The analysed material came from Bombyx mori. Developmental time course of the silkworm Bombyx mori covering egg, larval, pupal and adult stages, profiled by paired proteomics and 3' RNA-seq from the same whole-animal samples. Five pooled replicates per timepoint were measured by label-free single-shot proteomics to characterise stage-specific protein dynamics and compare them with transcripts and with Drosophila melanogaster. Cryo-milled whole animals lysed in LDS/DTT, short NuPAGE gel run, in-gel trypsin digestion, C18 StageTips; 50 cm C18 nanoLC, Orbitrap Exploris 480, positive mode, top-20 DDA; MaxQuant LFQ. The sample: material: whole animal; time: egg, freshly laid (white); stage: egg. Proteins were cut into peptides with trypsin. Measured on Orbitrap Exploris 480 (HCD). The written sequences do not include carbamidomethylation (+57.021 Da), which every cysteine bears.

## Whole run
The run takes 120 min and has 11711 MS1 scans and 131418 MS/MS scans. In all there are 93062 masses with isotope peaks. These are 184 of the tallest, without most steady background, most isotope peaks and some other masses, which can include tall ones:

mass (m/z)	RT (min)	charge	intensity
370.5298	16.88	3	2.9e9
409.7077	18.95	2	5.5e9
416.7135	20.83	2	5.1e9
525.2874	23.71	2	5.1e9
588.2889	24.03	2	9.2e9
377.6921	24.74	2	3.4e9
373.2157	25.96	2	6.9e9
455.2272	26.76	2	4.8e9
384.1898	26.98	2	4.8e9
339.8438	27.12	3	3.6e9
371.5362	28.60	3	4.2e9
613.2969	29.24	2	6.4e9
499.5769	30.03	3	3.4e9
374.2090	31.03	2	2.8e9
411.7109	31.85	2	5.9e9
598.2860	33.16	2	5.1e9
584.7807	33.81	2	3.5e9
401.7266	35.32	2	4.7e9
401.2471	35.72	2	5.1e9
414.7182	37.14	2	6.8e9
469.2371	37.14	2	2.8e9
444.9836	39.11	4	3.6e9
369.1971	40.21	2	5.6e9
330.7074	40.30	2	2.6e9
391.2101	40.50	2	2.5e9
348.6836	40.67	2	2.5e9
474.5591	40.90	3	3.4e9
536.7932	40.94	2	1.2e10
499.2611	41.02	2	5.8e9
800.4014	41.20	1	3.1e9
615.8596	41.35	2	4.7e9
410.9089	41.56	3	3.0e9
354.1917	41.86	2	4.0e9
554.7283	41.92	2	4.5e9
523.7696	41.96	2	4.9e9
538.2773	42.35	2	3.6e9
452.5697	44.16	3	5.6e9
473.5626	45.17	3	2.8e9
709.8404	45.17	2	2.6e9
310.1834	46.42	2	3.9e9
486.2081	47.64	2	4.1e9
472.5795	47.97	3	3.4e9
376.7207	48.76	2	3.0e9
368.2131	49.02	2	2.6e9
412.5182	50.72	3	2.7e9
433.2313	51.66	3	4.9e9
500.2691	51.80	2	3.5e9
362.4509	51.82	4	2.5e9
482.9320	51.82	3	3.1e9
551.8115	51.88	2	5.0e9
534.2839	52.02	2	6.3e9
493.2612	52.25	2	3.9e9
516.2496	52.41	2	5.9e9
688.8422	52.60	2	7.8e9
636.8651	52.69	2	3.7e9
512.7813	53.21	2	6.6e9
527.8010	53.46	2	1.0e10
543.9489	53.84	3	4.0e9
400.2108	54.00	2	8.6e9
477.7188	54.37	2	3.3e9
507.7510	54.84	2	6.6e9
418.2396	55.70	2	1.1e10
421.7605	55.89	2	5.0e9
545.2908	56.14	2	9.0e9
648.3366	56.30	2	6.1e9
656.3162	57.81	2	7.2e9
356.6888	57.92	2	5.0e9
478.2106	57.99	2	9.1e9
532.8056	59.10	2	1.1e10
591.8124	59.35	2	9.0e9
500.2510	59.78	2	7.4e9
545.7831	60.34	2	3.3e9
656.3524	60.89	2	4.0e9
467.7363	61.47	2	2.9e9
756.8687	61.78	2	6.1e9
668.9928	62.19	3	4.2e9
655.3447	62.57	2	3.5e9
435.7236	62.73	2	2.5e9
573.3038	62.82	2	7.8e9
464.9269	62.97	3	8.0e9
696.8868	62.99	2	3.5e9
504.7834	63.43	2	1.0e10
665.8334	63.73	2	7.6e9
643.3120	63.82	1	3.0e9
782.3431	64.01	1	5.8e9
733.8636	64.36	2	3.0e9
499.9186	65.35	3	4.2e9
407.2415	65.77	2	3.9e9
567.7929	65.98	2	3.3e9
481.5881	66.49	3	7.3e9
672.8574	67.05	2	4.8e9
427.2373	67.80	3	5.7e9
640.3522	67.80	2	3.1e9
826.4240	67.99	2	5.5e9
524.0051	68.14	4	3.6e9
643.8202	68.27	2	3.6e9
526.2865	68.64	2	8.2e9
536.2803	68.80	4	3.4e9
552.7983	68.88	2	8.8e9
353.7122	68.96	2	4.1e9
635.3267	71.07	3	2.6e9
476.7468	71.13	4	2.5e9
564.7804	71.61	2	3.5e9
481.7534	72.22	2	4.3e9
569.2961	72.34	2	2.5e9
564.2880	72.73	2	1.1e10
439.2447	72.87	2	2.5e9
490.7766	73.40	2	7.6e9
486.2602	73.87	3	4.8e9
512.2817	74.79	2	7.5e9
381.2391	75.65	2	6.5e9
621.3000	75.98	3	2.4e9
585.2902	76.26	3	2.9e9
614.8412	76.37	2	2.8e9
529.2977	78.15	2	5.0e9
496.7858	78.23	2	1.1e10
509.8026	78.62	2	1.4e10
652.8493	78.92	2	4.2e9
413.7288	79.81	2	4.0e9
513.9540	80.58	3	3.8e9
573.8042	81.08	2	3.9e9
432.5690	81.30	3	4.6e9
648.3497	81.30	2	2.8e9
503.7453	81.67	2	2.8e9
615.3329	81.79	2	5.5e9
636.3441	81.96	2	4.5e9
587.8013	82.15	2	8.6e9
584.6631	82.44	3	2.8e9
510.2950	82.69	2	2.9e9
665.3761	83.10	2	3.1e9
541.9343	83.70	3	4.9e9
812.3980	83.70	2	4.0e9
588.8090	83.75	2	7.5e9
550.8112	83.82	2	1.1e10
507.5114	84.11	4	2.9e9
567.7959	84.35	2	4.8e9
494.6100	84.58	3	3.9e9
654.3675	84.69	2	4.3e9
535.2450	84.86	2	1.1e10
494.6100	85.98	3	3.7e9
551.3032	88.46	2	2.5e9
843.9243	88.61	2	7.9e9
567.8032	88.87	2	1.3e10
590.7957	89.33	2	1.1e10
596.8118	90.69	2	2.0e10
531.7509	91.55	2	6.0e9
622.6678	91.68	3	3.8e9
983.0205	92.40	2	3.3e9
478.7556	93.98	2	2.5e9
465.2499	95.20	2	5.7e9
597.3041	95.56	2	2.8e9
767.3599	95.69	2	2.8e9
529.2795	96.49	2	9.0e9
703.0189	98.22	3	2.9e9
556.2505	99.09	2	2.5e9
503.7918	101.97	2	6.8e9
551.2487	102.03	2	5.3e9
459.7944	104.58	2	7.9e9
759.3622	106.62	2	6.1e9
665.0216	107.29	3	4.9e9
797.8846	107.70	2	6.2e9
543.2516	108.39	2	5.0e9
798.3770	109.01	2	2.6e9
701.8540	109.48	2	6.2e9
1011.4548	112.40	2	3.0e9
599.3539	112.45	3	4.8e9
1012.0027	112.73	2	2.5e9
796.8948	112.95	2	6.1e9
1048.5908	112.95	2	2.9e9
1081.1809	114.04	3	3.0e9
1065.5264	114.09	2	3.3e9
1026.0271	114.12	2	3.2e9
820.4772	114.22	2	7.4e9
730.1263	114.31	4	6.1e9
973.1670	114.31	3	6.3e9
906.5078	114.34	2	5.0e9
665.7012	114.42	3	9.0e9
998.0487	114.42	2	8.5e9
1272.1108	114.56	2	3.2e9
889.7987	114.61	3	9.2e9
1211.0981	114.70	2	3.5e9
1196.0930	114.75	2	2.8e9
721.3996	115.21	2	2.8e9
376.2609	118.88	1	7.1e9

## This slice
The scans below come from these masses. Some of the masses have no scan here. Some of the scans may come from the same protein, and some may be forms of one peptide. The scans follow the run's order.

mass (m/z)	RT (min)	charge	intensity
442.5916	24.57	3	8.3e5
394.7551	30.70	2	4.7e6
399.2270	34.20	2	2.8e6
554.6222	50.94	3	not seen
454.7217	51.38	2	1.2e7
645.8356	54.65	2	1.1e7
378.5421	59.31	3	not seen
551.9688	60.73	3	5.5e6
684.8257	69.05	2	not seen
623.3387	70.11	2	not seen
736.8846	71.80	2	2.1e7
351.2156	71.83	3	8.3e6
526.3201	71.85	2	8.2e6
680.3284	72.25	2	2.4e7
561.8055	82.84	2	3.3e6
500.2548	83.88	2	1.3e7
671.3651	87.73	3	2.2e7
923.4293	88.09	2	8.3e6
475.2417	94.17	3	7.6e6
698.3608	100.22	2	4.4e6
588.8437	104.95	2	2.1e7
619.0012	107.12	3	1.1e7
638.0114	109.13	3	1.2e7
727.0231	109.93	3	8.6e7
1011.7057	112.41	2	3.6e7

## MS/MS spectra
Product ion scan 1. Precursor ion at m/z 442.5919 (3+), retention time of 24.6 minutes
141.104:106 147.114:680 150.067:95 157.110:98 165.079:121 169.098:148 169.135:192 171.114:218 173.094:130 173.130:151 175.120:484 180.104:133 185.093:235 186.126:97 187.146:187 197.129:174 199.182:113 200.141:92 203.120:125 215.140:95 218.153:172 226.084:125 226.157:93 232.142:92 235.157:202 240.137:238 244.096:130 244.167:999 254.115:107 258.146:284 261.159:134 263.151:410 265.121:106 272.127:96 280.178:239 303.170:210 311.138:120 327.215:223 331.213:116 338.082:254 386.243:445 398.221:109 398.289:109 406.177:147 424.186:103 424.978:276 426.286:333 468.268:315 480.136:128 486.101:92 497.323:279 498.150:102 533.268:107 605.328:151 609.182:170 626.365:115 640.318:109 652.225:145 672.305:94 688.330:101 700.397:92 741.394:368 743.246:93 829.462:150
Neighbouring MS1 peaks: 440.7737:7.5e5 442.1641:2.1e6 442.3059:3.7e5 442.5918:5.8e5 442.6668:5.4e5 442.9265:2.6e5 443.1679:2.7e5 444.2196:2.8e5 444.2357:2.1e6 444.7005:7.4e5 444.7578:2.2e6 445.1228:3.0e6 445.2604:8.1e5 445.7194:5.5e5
Plausible peptides:
  RVAVAEDAKPAAK (99%)
Source protein: MSP domain-containing protein (A0A8R2AST6)
Fragment matches: 147.114 y1, 386.243 y4, 741.394 b7, 426.286 b4, 497.323 b5, 240.137 int PAA, 327.215 b3, 218.153 y2, 626.365 b6, 398.289 a4, 200.141 y2-H2O, 700.397 y7

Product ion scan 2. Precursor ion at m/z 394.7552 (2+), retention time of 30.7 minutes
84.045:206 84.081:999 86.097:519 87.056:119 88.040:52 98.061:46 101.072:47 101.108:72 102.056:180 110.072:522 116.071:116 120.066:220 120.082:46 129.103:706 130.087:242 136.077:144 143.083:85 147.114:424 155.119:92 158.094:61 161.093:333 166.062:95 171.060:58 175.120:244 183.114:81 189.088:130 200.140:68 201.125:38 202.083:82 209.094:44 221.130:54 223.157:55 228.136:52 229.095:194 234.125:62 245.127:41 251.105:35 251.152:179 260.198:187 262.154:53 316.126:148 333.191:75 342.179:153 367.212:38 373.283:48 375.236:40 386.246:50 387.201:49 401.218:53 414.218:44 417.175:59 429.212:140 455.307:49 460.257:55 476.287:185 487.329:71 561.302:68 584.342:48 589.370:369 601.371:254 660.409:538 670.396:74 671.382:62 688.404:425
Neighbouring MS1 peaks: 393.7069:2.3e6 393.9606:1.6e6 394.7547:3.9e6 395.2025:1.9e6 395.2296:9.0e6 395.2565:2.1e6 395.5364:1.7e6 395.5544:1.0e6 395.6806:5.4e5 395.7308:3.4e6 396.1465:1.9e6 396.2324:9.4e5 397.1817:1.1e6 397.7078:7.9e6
Plausible peptides: unknown

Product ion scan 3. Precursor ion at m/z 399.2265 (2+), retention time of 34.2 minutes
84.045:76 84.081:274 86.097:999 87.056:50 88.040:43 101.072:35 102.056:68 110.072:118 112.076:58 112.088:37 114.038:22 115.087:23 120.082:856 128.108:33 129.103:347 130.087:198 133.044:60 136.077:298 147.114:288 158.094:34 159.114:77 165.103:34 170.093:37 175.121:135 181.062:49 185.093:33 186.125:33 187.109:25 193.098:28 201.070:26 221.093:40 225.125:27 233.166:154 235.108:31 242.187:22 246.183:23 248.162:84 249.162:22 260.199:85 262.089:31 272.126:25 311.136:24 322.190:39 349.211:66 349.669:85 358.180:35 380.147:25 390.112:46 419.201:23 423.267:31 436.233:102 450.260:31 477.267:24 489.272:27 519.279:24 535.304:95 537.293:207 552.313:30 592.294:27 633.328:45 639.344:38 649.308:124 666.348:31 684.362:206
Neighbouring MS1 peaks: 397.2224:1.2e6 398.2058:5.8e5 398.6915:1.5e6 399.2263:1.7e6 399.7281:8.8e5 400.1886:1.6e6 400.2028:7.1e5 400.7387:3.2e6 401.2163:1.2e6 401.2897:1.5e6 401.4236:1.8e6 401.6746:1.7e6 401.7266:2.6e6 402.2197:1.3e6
Plausible peptides:
  IFSTTTK (99%)
Source protein: Cholesterol side-chain cleavage enzyme, mitochondrial (CYP315A1, L0N747)
Fragment matches: 86.097 Imm-L/I, 120.082 Imm-F, 129.103 y1-H2O, 147.114 y1, 84.081 Imm-K-NH3, 537.293 y5, 684.362 y6, 130.087 y1-NH3, 233.166 a2, 248.162 y2, 349.211 y3, 633.328 b6-H2O, 235.108 int FS, 450.260 y4, 666.348 y6-H2O, 519.279 y5-H2O

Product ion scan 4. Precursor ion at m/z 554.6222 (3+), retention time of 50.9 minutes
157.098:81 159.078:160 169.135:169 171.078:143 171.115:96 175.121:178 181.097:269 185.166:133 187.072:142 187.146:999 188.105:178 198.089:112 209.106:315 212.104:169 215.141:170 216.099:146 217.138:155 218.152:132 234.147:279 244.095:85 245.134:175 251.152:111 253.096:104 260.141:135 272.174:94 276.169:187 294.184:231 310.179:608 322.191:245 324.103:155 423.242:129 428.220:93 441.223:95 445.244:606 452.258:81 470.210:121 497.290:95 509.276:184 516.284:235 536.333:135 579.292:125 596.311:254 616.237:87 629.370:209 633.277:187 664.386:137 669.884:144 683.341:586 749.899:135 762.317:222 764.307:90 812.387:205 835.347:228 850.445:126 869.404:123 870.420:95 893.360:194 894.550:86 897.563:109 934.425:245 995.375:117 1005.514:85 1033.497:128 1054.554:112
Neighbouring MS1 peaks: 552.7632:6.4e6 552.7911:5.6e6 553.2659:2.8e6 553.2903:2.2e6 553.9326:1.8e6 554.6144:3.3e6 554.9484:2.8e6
Plausible peptides:
  YCVRPNSGVLAPNSK (99%)
Source protein: MSP domain-containing protein (A0A8R2AST6)
Fragment matches: 445.244 y4, 234.147 y2, 934.425 b8, 516.284 y5, 629.370 y6, 324.103 b2, 669.884 y13(2+), 749.899 y14(2+), 1033.497 b9, 428.220 y4-NH3

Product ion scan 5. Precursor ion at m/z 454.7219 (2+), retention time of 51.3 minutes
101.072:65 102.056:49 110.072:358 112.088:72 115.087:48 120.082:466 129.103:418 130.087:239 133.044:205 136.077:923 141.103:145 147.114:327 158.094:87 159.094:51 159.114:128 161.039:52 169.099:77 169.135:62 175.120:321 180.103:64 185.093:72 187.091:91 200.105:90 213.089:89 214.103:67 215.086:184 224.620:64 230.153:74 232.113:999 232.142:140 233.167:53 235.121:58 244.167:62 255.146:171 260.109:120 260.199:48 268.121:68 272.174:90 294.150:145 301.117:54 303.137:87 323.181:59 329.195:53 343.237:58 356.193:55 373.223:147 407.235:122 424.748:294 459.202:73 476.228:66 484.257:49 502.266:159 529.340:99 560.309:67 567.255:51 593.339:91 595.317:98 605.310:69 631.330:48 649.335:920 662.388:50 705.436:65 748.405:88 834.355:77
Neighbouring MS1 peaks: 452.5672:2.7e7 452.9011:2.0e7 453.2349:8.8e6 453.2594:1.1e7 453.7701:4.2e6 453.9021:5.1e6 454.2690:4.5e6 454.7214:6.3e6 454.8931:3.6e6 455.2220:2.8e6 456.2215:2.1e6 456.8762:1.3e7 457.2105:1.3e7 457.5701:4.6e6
Plausible peptides:
  CVFETPR (99%)
Source protein: MSP domain-containing protein (A0A8R2AST6)
Fragment matches: 232.113 a2, 649.335 y5, 120.082 Imm-F, 175.120 y1, 133.044 a1, 255.146 y2-NH3, 502.266 y4, 373.223 y3, 260.109 b2, 272.174 y2, 748.405 y6, 158.094 y1-NH3, 112.088 Imm-R-NH3, 356.193 y3-NH3, 484.257 y4-H2O, 102.056 Imm-E, 631.330 y5-H2O

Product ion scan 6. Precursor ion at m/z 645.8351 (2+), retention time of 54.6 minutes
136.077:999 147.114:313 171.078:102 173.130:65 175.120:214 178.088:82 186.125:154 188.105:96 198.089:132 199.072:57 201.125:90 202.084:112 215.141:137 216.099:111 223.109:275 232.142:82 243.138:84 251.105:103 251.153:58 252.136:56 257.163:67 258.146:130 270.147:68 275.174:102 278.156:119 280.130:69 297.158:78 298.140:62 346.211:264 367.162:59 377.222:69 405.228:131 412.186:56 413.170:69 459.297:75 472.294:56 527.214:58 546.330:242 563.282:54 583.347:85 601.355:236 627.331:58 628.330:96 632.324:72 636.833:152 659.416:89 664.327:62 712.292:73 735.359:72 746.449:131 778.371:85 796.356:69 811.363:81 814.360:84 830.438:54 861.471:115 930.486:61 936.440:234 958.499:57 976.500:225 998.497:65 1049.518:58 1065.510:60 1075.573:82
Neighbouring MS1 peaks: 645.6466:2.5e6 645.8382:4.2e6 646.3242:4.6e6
Plausible peptides:
  QSVDDSISIAQK (99%)
Source protein: Cholesterol side-chain cleavage enzyme, mitochondrial (CYP315A1, L0N747)
Fragment matches: 147.114 y1, 346.211 y3, 546.330 y5, 976.500 y9, 636.833 precursor-H2O(2+), 198.089 b2-H2O, 746.449 y7, 258.146 y2-NH3, 861.471 y8, 216.099 b2, 275.174 y2, 188.105 a2, 659.416 y6, 814.360 b8-H2O, 1075.573 y10, 297.158 b3-H2O, 459.297 y4, 413.170 b4-NH3, 257.163 y2-H2O, 998.497 b10-H2O, 298.140 b3-NH3, 527.214 b5-H2O, 958.499 y9-H2O, 199.072 b2-NH3, 412.186 b4-H2O

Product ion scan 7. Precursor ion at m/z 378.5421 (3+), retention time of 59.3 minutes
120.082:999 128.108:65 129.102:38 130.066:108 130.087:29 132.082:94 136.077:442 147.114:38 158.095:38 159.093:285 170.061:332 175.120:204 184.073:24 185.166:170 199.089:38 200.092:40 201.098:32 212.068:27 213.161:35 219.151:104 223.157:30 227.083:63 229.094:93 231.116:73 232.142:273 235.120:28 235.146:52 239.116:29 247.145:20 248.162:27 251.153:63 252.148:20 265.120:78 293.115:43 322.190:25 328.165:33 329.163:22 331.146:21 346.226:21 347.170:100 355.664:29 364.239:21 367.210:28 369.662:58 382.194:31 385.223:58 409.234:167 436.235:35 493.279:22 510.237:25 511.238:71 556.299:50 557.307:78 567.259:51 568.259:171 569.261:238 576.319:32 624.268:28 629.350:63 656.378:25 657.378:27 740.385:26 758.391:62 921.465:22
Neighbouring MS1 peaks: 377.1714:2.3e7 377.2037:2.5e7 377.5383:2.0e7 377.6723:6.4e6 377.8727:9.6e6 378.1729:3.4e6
Plausible peptides:
  IVYEMLHTK (90%)
Source protein: Cholesterol side-chain cleavage enzyme, mitochondrial (CYP315A1, L0N747)
Fragment matches: 136.077 Imm-Y, 185.166 a2, 629.350 y5, 758.391 y6, 385.223 y3, 129.102 y1-H2O, 147.114 y1, 213.161 b2, 130.087 y1-NH3, 367.210 y3-H2O, 248.162 y2, 740.385 y6-H2O, 921.465 y7

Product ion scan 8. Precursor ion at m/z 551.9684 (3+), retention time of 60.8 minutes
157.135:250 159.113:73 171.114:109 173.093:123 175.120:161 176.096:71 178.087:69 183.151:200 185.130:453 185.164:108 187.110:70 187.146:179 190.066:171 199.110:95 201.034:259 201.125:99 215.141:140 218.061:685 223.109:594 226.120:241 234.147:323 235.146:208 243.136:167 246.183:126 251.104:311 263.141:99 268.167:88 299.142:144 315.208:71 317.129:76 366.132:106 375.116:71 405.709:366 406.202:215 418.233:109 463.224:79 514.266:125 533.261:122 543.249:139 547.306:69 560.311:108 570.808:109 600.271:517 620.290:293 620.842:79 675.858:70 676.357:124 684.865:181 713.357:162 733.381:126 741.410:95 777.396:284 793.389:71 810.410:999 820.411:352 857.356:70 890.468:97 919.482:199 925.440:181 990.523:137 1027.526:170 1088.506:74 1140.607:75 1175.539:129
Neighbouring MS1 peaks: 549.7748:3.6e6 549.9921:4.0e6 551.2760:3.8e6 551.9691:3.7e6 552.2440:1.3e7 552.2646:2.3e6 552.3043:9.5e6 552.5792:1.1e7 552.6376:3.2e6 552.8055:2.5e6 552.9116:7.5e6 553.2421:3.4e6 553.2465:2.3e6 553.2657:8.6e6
Plausible peptides:
  ATLEVIHLREEESK (90%)
Source protein: MSP domain-containing protein (A0A8R2AST6)
Fragment matches: 234.147 y2, 684.865 y11(2+), 1027.526 y8, 514.266 y8(2+), 676.357 y11-NH3(2+), 173.093 b2, 570.808 y9(2+), 890.468 y7, 741.410 y12(2+), 268.167 b3-H2O, 1140.607 y9, 675.858 y11-H2O(2+)
Apparently also in the isolation window: GCVYSYDPIGHCAR, charge 3, m/z 552.24; its peaks: 175.120 y1, 218.061 b2, 317.129 b3, 543.249 y4, 600.271 y5, 713.357 y6, 810.410 y7, 925.440 y8, 1088.506 y9, 1175.539 y10

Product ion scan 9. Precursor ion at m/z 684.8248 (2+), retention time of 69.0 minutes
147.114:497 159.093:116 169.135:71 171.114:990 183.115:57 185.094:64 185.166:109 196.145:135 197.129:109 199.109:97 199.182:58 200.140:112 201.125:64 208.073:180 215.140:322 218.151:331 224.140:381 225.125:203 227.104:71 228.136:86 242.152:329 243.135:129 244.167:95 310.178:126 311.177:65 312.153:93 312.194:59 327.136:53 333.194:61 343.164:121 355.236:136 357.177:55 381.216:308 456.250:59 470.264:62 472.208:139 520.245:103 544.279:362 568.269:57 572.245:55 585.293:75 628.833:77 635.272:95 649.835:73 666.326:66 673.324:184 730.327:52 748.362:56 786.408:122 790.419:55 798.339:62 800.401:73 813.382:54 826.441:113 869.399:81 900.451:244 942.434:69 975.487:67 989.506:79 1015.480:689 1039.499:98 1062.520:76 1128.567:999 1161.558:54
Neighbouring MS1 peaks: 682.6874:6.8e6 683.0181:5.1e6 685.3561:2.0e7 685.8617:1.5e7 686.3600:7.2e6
Plausible peptides:
  EISPEQLM(ox)DYK (99%)
Source protein: MSP domain-containing protein (A0A8R2AST6)
Fragment matches: 147.114 y1, 215.140 a2, 225.125 b2-H2O, 243.135 b2, 310.178 y2, 343.164 y5(2+), 520.245 y8(2+), 312.153 b3-H2O, 1062.520 y9-CH4SO, 942.434 y7, 975.487 y8-CH4SO, 572.245 y4, 813.382 y6

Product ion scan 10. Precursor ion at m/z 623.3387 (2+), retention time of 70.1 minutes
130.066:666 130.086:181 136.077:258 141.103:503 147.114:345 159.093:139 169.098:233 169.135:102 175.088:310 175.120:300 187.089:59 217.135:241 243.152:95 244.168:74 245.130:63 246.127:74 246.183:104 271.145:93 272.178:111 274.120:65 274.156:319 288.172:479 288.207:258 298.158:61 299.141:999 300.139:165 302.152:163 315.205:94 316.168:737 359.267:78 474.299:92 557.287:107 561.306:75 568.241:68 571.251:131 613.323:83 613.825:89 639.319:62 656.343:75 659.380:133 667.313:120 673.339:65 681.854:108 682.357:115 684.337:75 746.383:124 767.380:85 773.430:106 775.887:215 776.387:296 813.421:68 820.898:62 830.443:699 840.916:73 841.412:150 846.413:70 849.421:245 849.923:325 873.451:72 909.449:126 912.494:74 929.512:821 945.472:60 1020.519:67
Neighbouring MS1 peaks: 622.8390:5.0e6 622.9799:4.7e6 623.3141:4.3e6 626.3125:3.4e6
Plausible peptides: no reliable match

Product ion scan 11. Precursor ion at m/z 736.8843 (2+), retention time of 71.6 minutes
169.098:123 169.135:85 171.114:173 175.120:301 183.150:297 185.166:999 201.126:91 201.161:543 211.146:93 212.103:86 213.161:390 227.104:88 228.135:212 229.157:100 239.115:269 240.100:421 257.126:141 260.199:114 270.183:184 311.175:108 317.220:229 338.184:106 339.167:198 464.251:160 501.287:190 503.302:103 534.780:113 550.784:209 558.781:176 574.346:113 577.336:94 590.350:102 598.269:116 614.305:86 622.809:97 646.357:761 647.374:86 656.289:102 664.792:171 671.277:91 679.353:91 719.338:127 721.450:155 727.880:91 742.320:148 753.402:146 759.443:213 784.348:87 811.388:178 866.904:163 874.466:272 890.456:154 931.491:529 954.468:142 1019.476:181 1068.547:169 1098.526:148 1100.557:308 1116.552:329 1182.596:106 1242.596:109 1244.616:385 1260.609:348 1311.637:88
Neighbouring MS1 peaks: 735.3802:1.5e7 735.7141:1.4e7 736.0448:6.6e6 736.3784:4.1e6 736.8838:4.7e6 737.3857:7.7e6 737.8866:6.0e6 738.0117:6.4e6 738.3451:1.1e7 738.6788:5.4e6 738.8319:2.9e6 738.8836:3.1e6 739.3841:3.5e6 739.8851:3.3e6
Plausible peptides: unidentified

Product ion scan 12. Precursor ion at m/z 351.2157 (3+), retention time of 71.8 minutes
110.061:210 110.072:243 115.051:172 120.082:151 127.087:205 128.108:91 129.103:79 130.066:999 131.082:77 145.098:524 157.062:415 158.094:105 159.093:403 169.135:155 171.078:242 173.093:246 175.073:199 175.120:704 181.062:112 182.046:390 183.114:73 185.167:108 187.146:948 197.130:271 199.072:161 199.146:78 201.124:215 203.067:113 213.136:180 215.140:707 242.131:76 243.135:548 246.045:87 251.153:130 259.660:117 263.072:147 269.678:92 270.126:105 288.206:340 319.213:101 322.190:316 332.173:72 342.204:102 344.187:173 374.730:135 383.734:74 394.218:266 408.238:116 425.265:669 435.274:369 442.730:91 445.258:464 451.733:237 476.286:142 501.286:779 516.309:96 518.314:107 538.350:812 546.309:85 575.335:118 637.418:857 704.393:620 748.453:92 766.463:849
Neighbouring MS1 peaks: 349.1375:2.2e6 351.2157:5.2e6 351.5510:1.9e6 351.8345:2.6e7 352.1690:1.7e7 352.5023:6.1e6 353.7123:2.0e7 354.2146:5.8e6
Compared with scan 8, this peptide measures about 602.26 Da lighter. Shared peaks include that scan's b2. Shifted by that mass, divided by the ion's charge: scan 8's y7 to 288.206 (y2 here), y8 to 425.265 (y3 here), y8(2+) to 213.136 (y3(2+) here), y9 to 538.350 (y4 here), y9(2+) to 269.678 (y4(2+) here).
Plausible peptides:
  ATLEVIHLR (99%)
Source protein: MSP domain-containing protein (A0A8R2AST6)
Fragment matches: 637.418 y5, 766.463 y6, 538.350 y4, 175.120 y1, 425.265 y3, 145.098 a2, 288.206 y2, 173.093 b2, 110.072 Imm-H, 213.136 y3(2+), 344.187 int TLE, 374.730 y6-H2O(2+), 408.238 y3-NH3, 158.094 y1-NH3, 342.204 int LEV, 319.213 y5(2+), 269.678 y4(2+), 748.453 y6-H2O, 383.734 y6(2+)

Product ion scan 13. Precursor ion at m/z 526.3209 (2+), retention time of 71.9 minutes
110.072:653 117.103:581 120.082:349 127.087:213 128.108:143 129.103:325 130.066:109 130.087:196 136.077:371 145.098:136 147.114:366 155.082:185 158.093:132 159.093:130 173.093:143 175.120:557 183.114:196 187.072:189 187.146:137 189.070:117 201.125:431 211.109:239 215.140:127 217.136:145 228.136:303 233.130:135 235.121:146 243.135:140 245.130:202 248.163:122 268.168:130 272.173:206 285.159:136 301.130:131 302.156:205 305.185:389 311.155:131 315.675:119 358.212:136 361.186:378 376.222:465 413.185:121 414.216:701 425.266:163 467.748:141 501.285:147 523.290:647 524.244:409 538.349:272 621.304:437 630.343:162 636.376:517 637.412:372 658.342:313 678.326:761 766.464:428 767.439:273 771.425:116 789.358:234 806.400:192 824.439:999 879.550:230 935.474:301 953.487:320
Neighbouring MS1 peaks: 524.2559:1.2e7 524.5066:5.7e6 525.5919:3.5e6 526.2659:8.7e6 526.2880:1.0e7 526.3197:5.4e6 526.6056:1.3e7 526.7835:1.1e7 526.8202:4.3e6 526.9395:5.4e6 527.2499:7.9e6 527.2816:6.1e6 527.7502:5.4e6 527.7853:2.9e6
Same neutral mass as scan 12, in a different charge state and at about the same time. The peaks in common include scan 12's b2, y1, y3, y4, y5 and y6.
Plausible peptides:
  ATLEVIHLR (99%)
Source protein: MSP domain-containing protein (A0A8R2AST6)
Fragment matches: 110.072 Imm-H, 175.120 y1, 766.464 y6, 637.412 y5, 538.349 y4, 879.550 y7, 155.082 b2-H2O, 425.266 y3, 173.093 b2, 145.098 a2, 158.093 y1-NH3, 268.168 b3-H2O
Apparently also in the isolation window: VQGMLFAGTK, charge 2, m/z 526.29; its peaks: 147.114 y1, 228.136 b2, 248.163 y2, 285.159 b3, 305.185 y3, 376.222 y4, 523.290 y5, 636.376 y6, 824.439 y8

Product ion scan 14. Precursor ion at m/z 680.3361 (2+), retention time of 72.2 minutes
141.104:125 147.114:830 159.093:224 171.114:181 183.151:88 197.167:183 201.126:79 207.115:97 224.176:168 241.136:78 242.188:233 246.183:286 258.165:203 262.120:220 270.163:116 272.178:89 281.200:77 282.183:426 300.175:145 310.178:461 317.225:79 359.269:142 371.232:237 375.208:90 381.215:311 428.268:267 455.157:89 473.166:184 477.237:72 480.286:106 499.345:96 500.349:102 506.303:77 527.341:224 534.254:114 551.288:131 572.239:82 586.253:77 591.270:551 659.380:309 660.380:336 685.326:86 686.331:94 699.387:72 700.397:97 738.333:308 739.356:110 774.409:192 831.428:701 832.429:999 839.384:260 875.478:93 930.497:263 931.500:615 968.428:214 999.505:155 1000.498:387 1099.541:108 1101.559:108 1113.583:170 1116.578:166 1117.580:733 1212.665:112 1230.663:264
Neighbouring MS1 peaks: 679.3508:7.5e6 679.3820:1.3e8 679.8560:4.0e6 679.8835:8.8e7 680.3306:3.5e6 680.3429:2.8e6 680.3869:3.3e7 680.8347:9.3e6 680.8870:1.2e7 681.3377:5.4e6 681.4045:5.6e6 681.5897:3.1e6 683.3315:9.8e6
Plausible peptides: unassigned

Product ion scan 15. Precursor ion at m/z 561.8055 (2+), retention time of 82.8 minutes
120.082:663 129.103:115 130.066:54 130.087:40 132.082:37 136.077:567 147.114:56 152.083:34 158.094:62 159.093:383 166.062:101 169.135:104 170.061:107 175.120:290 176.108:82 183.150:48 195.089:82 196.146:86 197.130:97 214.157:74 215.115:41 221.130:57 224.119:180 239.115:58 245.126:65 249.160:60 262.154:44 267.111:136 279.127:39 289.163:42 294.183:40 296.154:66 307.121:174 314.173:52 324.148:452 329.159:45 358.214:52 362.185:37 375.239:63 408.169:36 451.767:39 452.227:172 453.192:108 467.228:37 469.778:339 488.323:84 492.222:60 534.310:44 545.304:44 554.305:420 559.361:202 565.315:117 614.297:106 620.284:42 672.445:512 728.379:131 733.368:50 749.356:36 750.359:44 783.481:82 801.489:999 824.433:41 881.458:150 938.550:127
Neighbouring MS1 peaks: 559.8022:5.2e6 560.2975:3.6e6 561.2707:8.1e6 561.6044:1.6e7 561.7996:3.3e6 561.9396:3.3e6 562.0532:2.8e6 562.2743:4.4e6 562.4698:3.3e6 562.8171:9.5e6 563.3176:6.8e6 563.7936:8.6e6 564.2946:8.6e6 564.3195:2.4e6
Plausible peptides:
  QLGPIFYER (99%)
Source protein: Cholesterol side-chain cleavage enzyme, mitochondrial (CYP315A1, L0N747)
Fragment matches: 120.082 Imm-F, 136.077 Imm-Y, 175.120 y1, 881.458 y7, 614.297 y4, 214.157 a2, 158.094 y1-NH3, 358.214 int PIF, 824.433 y6, 467.228 y3

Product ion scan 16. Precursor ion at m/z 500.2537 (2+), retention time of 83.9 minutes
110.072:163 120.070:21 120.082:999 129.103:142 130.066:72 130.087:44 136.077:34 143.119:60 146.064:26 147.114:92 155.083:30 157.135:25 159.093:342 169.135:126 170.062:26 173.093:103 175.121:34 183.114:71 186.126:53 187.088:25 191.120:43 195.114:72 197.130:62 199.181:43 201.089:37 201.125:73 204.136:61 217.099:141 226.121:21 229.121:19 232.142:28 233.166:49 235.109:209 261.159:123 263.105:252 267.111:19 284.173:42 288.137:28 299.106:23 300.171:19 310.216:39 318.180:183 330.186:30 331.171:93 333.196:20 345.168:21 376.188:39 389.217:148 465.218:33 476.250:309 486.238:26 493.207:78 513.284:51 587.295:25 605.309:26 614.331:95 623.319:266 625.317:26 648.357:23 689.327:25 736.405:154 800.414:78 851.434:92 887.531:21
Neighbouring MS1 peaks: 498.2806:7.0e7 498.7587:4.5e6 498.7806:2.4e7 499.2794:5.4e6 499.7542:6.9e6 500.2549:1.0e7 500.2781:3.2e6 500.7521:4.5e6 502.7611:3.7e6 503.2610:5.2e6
Plausible peptides:
  FDLFSAGGGK via the M+1 peak (99%)
Source protein: Cholesterol side-chain cleavage enzyme, mitochondrial (CYP315A1, L0N747)
Fragment matches: 120.082 Imm-F, 476.250 y6, 623.319 y7, 263.105 b2, 235.109 a2, 318.180 y4, 736.405 y8, 389.217 y5, 129.103 y1-H2O, 261.159 y3, 147.114 y1, 851.434 y9, 201.125 int DL-CO, 195.114 y5(2+), 204.136 y2, 186.126 y2-H2O, 130.087 y1-NH3, 376.188 b3, 605.309 y7-H2O, 229.121 int DL, 300.171 y4-H2O

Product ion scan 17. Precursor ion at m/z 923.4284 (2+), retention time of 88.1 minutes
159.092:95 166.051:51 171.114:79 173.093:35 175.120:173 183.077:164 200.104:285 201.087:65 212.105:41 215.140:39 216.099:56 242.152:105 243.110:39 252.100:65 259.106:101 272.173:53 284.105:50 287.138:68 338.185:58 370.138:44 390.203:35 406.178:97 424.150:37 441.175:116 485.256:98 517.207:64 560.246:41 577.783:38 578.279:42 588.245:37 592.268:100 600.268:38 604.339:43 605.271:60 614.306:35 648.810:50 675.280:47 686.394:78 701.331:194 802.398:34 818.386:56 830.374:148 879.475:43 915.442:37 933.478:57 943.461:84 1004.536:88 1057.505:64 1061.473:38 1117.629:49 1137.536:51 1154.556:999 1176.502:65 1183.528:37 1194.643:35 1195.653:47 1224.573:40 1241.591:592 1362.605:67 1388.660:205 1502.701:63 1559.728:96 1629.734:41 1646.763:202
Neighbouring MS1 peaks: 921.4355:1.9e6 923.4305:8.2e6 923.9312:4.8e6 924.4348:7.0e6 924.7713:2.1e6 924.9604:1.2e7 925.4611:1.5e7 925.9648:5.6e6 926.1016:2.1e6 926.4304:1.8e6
Plausible peptides:
  AQSGNFSPNLESEFYR (99%)
Source protein: Cholesterol side-chain cleavage enzyme, mitochondrial (CYP315A1, L0N747)
Fragment matches: 1154.556 y9, 1241.591 y10, 200.104 b2, 1388.660 y11, 1646.763 y14, 701.331 y5, 175.120 y1, 183.077 b2-NH3, 830.374 y6, 441.175 b5-NH3, 259.106 int SGN, 485.256 y3, 406.178 int SGNF, 1559.728 y13, 943.461 y7, 287.138 b3, 1057.505 y8, 1502.701 y12, 605.271 b6, 338.185 y2, 216.099 int QS, 1137.536 y9-NH3, 675.280 b7-NH3, 212.105 int PN, 1629.734 y14-NH3, 1224.573 y10-NH3, 577.783 y9(2+), 588.245 b6-NH3

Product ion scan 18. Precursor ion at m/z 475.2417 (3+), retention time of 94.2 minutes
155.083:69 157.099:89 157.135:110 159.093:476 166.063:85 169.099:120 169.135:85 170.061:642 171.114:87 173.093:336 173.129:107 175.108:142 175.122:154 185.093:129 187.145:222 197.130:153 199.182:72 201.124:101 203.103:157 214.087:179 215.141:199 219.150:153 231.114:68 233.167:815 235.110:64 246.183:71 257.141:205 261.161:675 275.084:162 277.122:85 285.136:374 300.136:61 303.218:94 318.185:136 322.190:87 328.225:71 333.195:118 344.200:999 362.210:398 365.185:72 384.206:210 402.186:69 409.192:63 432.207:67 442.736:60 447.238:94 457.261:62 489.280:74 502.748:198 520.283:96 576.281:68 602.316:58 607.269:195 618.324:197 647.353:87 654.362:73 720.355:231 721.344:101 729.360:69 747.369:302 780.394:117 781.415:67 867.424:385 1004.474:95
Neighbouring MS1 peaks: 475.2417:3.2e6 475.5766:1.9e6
Plausible peptides:
  TAVFHFICNWK via the M+1 peak (99%)
Source protein: Cholesterol side-chain cleavage enzyme, mitochondrial (CYP315A1, L0N747)
Fragment matches: 159.093 Imm-W, 867.424 y6, 173.093 b2, 720.355 y5, 502.748 y7(2+), 607.269 y4, 333.195 y2, 447.238 y3, 155.083 b2-H2O, 576.281 y8(2+)

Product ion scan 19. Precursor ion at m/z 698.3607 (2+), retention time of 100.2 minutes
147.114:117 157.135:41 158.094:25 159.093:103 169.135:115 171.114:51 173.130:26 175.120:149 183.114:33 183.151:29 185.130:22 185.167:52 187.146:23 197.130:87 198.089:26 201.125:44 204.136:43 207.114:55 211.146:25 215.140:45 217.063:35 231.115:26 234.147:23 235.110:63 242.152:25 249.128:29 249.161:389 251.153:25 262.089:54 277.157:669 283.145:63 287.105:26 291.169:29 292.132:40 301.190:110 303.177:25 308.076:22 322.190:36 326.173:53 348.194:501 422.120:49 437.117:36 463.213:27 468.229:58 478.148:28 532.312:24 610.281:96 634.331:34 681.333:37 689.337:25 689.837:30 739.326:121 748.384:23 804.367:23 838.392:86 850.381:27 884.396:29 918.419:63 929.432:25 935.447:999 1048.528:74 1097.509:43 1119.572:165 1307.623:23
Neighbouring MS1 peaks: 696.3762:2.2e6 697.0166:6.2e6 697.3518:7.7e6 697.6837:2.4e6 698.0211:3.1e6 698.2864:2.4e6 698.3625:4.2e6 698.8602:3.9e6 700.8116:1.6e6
Plausible peptides:
  LYALPVEFCQR (99%)
Source protein: Cholesterol side-chain cleavage enzyme, mitochondrial (CYP315A1, L0N747)
Fragment matches: 935.447 y7, 277.157 b2, 348.194 b3, 249.161 a2, 1119.572 y9, 175.120 y1, 739.326 y5, 169.135 int PV-CO, 610.281 y4, 197.130 int PV, 838.392 y6, 1048.528 y8, 235.110 int YA, 918.419 y7-NH3, 468.229 y7(2+), 207.114 int YA-CO, 326.173 int PVE, 157.135 int AL-CO, 183.151 int LP-CO, 463.213 y3, 158.094 y1-NH3, 211.146 int LP, 303.177 y2, 185.130 int AL

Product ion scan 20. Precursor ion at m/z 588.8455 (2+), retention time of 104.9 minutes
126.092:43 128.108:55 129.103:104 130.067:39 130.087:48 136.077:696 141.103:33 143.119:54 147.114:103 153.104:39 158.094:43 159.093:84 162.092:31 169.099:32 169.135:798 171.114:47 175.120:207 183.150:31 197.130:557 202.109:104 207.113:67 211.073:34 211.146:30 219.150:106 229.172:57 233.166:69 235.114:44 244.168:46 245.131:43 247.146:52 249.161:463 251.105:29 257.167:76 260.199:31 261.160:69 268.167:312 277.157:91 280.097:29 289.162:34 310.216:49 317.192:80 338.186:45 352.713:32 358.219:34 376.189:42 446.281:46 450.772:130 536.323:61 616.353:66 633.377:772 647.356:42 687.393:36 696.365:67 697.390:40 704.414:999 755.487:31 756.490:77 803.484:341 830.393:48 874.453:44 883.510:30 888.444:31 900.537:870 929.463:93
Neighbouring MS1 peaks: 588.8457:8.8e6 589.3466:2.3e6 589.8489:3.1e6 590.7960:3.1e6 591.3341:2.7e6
Plausible peptides:
  LYPVAPFLTR (99%)
Source protein: Cholesterol side-chain cleavage enzyme, mitochondrial (CYP315A1, L0N747)
Fragment matches: 704.414 y6, 900.537 y8, 169.135 int PV-CO, 633.377 y5, 136.077 Imm-Y, 197.130 int PV, 249.161 a2, 803.484 y7, 268.167 int PVA, 175.120 y1, 450.772 y8(2+), 277.157 b2, 317.192 y5(2+), 233.166 int FL-CO, 261.160 int FL, 616.353 y5-NH3, 536.323 y4, 143.119 int VA-CO, 171.114 int VA, 158.094 y1-NH3, 245.131 int PF, 687.393 y6-NH3, 141.103 int AP-CO, 169.099 int AP, 352.713 y6(2+), 883.510 b8-H2O

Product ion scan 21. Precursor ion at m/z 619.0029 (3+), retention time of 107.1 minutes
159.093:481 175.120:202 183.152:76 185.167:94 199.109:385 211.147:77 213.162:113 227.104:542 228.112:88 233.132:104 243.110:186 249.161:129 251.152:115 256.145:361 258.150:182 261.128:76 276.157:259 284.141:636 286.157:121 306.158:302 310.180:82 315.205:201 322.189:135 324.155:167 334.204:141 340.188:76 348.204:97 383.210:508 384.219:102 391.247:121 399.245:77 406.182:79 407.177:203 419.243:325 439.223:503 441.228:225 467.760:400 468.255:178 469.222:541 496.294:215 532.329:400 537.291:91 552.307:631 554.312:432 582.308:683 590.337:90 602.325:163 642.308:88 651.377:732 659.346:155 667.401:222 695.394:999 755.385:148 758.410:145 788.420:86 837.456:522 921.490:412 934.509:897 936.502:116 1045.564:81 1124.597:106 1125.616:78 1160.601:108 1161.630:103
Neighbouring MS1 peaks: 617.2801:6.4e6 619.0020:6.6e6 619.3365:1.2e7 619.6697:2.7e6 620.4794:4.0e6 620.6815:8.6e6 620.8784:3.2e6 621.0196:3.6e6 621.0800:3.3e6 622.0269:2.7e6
Plausible peptides:
  YPAHILPEPWVLYEK (99%)
Source protein: Cholesterol side-chain cleavage enzyme, mitochondrial (CYP315A1, L0N747)
Fragment matches: 695.394 b6, 934.509 y7, 651.377 y5, 582.308 b5, 284.141 int PW, 552.307 y4, 227.104 int PE, 469.222 b4, 837.456 y6, 383.210 int PWV, 439.223 y3, 159.093 Imm-W, 554.312 a5, 921.490 b8, 467.760 y7(2+), 532.329 int PAHIL, 199.109 int PE-CO, 256.145 int PW-CO, 419.243 int PAHI, 306.158 int PAH, 276.157 y2, 441.228 a4, 667.401 a6, 496.294 int PWVL, 258.150 y2-H2O, 324.155 int PEP, 322.189 int AHI, 286.157 int WV, 251.152 int HI, 213.162 int VL, 1160.601 y9, 233.132 a2, 348.204 b6(2+), 185.167 int VL-CO, 399.245 int WVL, 211.147 int LP, 340.188 int LPE, 261.128 b2, 183.152 int LP-CO

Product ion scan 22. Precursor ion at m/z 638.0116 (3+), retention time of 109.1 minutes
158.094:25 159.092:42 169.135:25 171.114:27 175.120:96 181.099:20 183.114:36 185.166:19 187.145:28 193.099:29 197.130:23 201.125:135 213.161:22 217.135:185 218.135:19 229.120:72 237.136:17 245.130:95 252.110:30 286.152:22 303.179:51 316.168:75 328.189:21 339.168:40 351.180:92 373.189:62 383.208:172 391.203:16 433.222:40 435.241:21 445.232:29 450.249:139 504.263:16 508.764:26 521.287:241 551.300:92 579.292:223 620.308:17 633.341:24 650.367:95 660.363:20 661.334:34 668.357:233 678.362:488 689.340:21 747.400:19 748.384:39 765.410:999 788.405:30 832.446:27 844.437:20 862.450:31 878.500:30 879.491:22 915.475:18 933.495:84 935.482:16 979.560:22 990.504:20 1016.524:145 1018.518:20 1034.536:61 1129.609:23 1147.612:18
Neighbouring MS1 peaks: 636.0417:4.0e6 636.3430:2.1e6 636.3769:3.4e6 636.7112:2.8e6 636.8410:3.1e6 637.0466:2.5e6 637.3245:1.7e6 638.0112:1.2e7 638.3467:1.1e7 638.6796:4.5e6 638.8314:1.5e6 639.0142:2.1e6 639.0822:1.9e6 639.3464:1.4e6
Plausible peptides:
  DLVNHVPSATLPFAFGAR (99%)
Source protein: Cholesterol side-chain cleavage enzyme, mitochondrial (CYP315A1, L0N747)
Fragment matches: 765.410 y7, 678.362 b6, 521.287 y5, 668.357 y6, 579.292 b5, 217.135 int PF-CO, 383.208 y7(2+), 1016.524 b10-H2O, 450.249 y4, 201.125 a2, 175.120 y1, 245.130 int PF, 650.367 a6, 351.180 int VNH, 551.300 a5, 316.168 int PFA, 229.120 b2, 1034.536 b10, 303.179 y3, 433.222 y4-NH3, 748.384 y7-NH3, 661.334 b6-NH3, 862.450 b8, 878.500 y8, 252.110 int NH, 508.764 b10-H2O(2+), 169.135 int VP-CO, 158.094 y1-NH3, 1129.609 b11-H2O, 197.130 int VP, 286.152 y3-NH3, 213.161 int LV, 328.189 b3, 844.437 b8-H2O, 185.166 int LV-CO, 915.475 b9-H2O, 1147.612 b11, 237.136 int HV, 504.263 y5-NH3

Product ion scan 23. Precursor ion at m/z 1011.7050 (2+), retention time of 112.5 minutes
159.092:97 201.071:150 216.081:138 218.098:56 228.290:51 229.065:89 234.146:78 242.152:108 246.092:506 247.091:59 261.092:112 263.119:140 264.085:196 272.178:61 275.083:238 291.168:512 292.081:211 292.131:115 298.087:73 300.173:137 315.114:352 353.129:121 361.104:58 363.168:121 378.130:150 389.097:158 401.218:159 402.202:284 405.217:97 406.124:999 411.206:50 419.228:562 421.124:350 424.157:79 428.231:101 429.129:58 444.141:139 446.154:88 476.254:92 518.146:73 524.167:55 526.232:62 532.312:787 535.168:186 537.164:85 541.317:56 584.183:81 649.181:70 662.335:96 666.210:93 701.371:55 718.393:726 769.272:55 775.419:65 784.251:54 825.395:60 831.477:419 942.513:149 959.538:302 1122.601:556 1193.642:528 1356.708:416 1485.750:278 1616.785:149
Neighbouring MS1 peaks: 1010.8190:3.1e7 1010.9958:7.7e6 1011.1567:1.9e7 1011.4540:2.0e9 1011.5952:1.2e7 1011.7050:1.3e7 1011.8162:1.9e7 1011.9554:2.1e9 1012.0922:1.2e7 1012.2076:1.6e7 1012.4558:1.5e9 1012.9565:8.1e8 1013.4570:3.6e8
Plausible peptides: unassigned
Seems to contain ions of: MNCMEYAYQLWLQGSK, charge 2, m/z 1011.46; its peaks: 234.146 y2, 246.092 b2, 291.168 y3, 406.124 b3, 419.228 y4, 532.312 y5, 537.164 b4, 718.393 y6, 831.477 y7, 1122.601 y9, 1616.785 y13

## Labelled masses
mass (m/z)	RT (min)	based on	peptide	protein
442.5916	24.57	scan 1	RVAVAEDAKPAAK	MSP domain-containing protein (A0A8R2AST6)
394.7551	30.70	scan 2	no label	-
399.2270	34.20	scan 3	IFSTTTK	CYP315A1
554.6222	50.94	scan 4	YCVRPNSGVLAPNSK	MSP domain-containing protein (A0A8R2AST6)
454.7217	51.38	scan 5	CVFETPR	MSP domain-containing protein (A0A8R2AST6)
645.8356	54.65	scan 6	QSVDDSISIAQK	CYP315A1
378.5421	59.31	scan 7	IVYEMLHTK	CYP315A1
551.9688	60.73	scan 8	ATLEVIHLREEESK	MSP domain-containing protein (A0A8R2AST6)
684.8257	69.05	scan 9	EISPEQLM(ox)DYK	MSP domain-containing protein (A0A8R2AST6)
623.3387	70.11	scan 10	no label	-
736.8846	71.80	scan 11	no label	-
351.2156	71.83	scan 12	ATLEVIHLR	MSP domain-containing protein (A0A8R2AST6)
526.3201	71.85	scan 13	ATLEVIHLR	MSP domain-containing protein (A0A8R2AST6)
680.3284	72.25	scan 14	no label	-
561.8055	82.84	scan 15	QLGPIFYER	CYP315A1
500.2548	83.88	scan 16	FDLFSAGGGK via the M+1 peak	CYP315A1
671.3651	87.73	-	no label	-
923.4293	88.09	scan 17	AQSGNFSPNLESEFYR	CYP315A1
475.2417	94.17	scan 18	TAVFHFICNWK via the M+1 peak	CYP315A1
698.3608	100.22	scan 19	LYALPVEFCQR	CYP315A1
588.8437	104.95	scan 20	LYPVAPFLTR	CYP315A1
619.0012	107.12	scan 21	YPAHILPEPWVLYEK	CYP315A1
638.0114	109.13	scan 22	DLVNHVPSATLPFAFGAR	CYP315A1
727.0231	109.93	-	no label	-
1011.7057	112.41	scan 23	no label	-

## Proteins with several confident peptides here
- Scans 1, 4, 5, 8, 9, 12 and 13: 6 peptides of MSP domain-containing protein (A0A8R2AST6). These scans cover residues 54-68, 110-120, 123-129, 149-161 and 203-216 of its 279 residues.
- Scans 3, 6, 7, 15, 16, 17, 18, 19, 20, 21 and 22: 11 peptides of Cholesterol side-chain cleavage enzyme, mitochondrial (CYP315A1, L0N747). These scans cover residues 51-60, 72-80, 107-121, 163-173, 176-191, 228-245, 256-276, 349-358 and 415-432 of its 490 residues.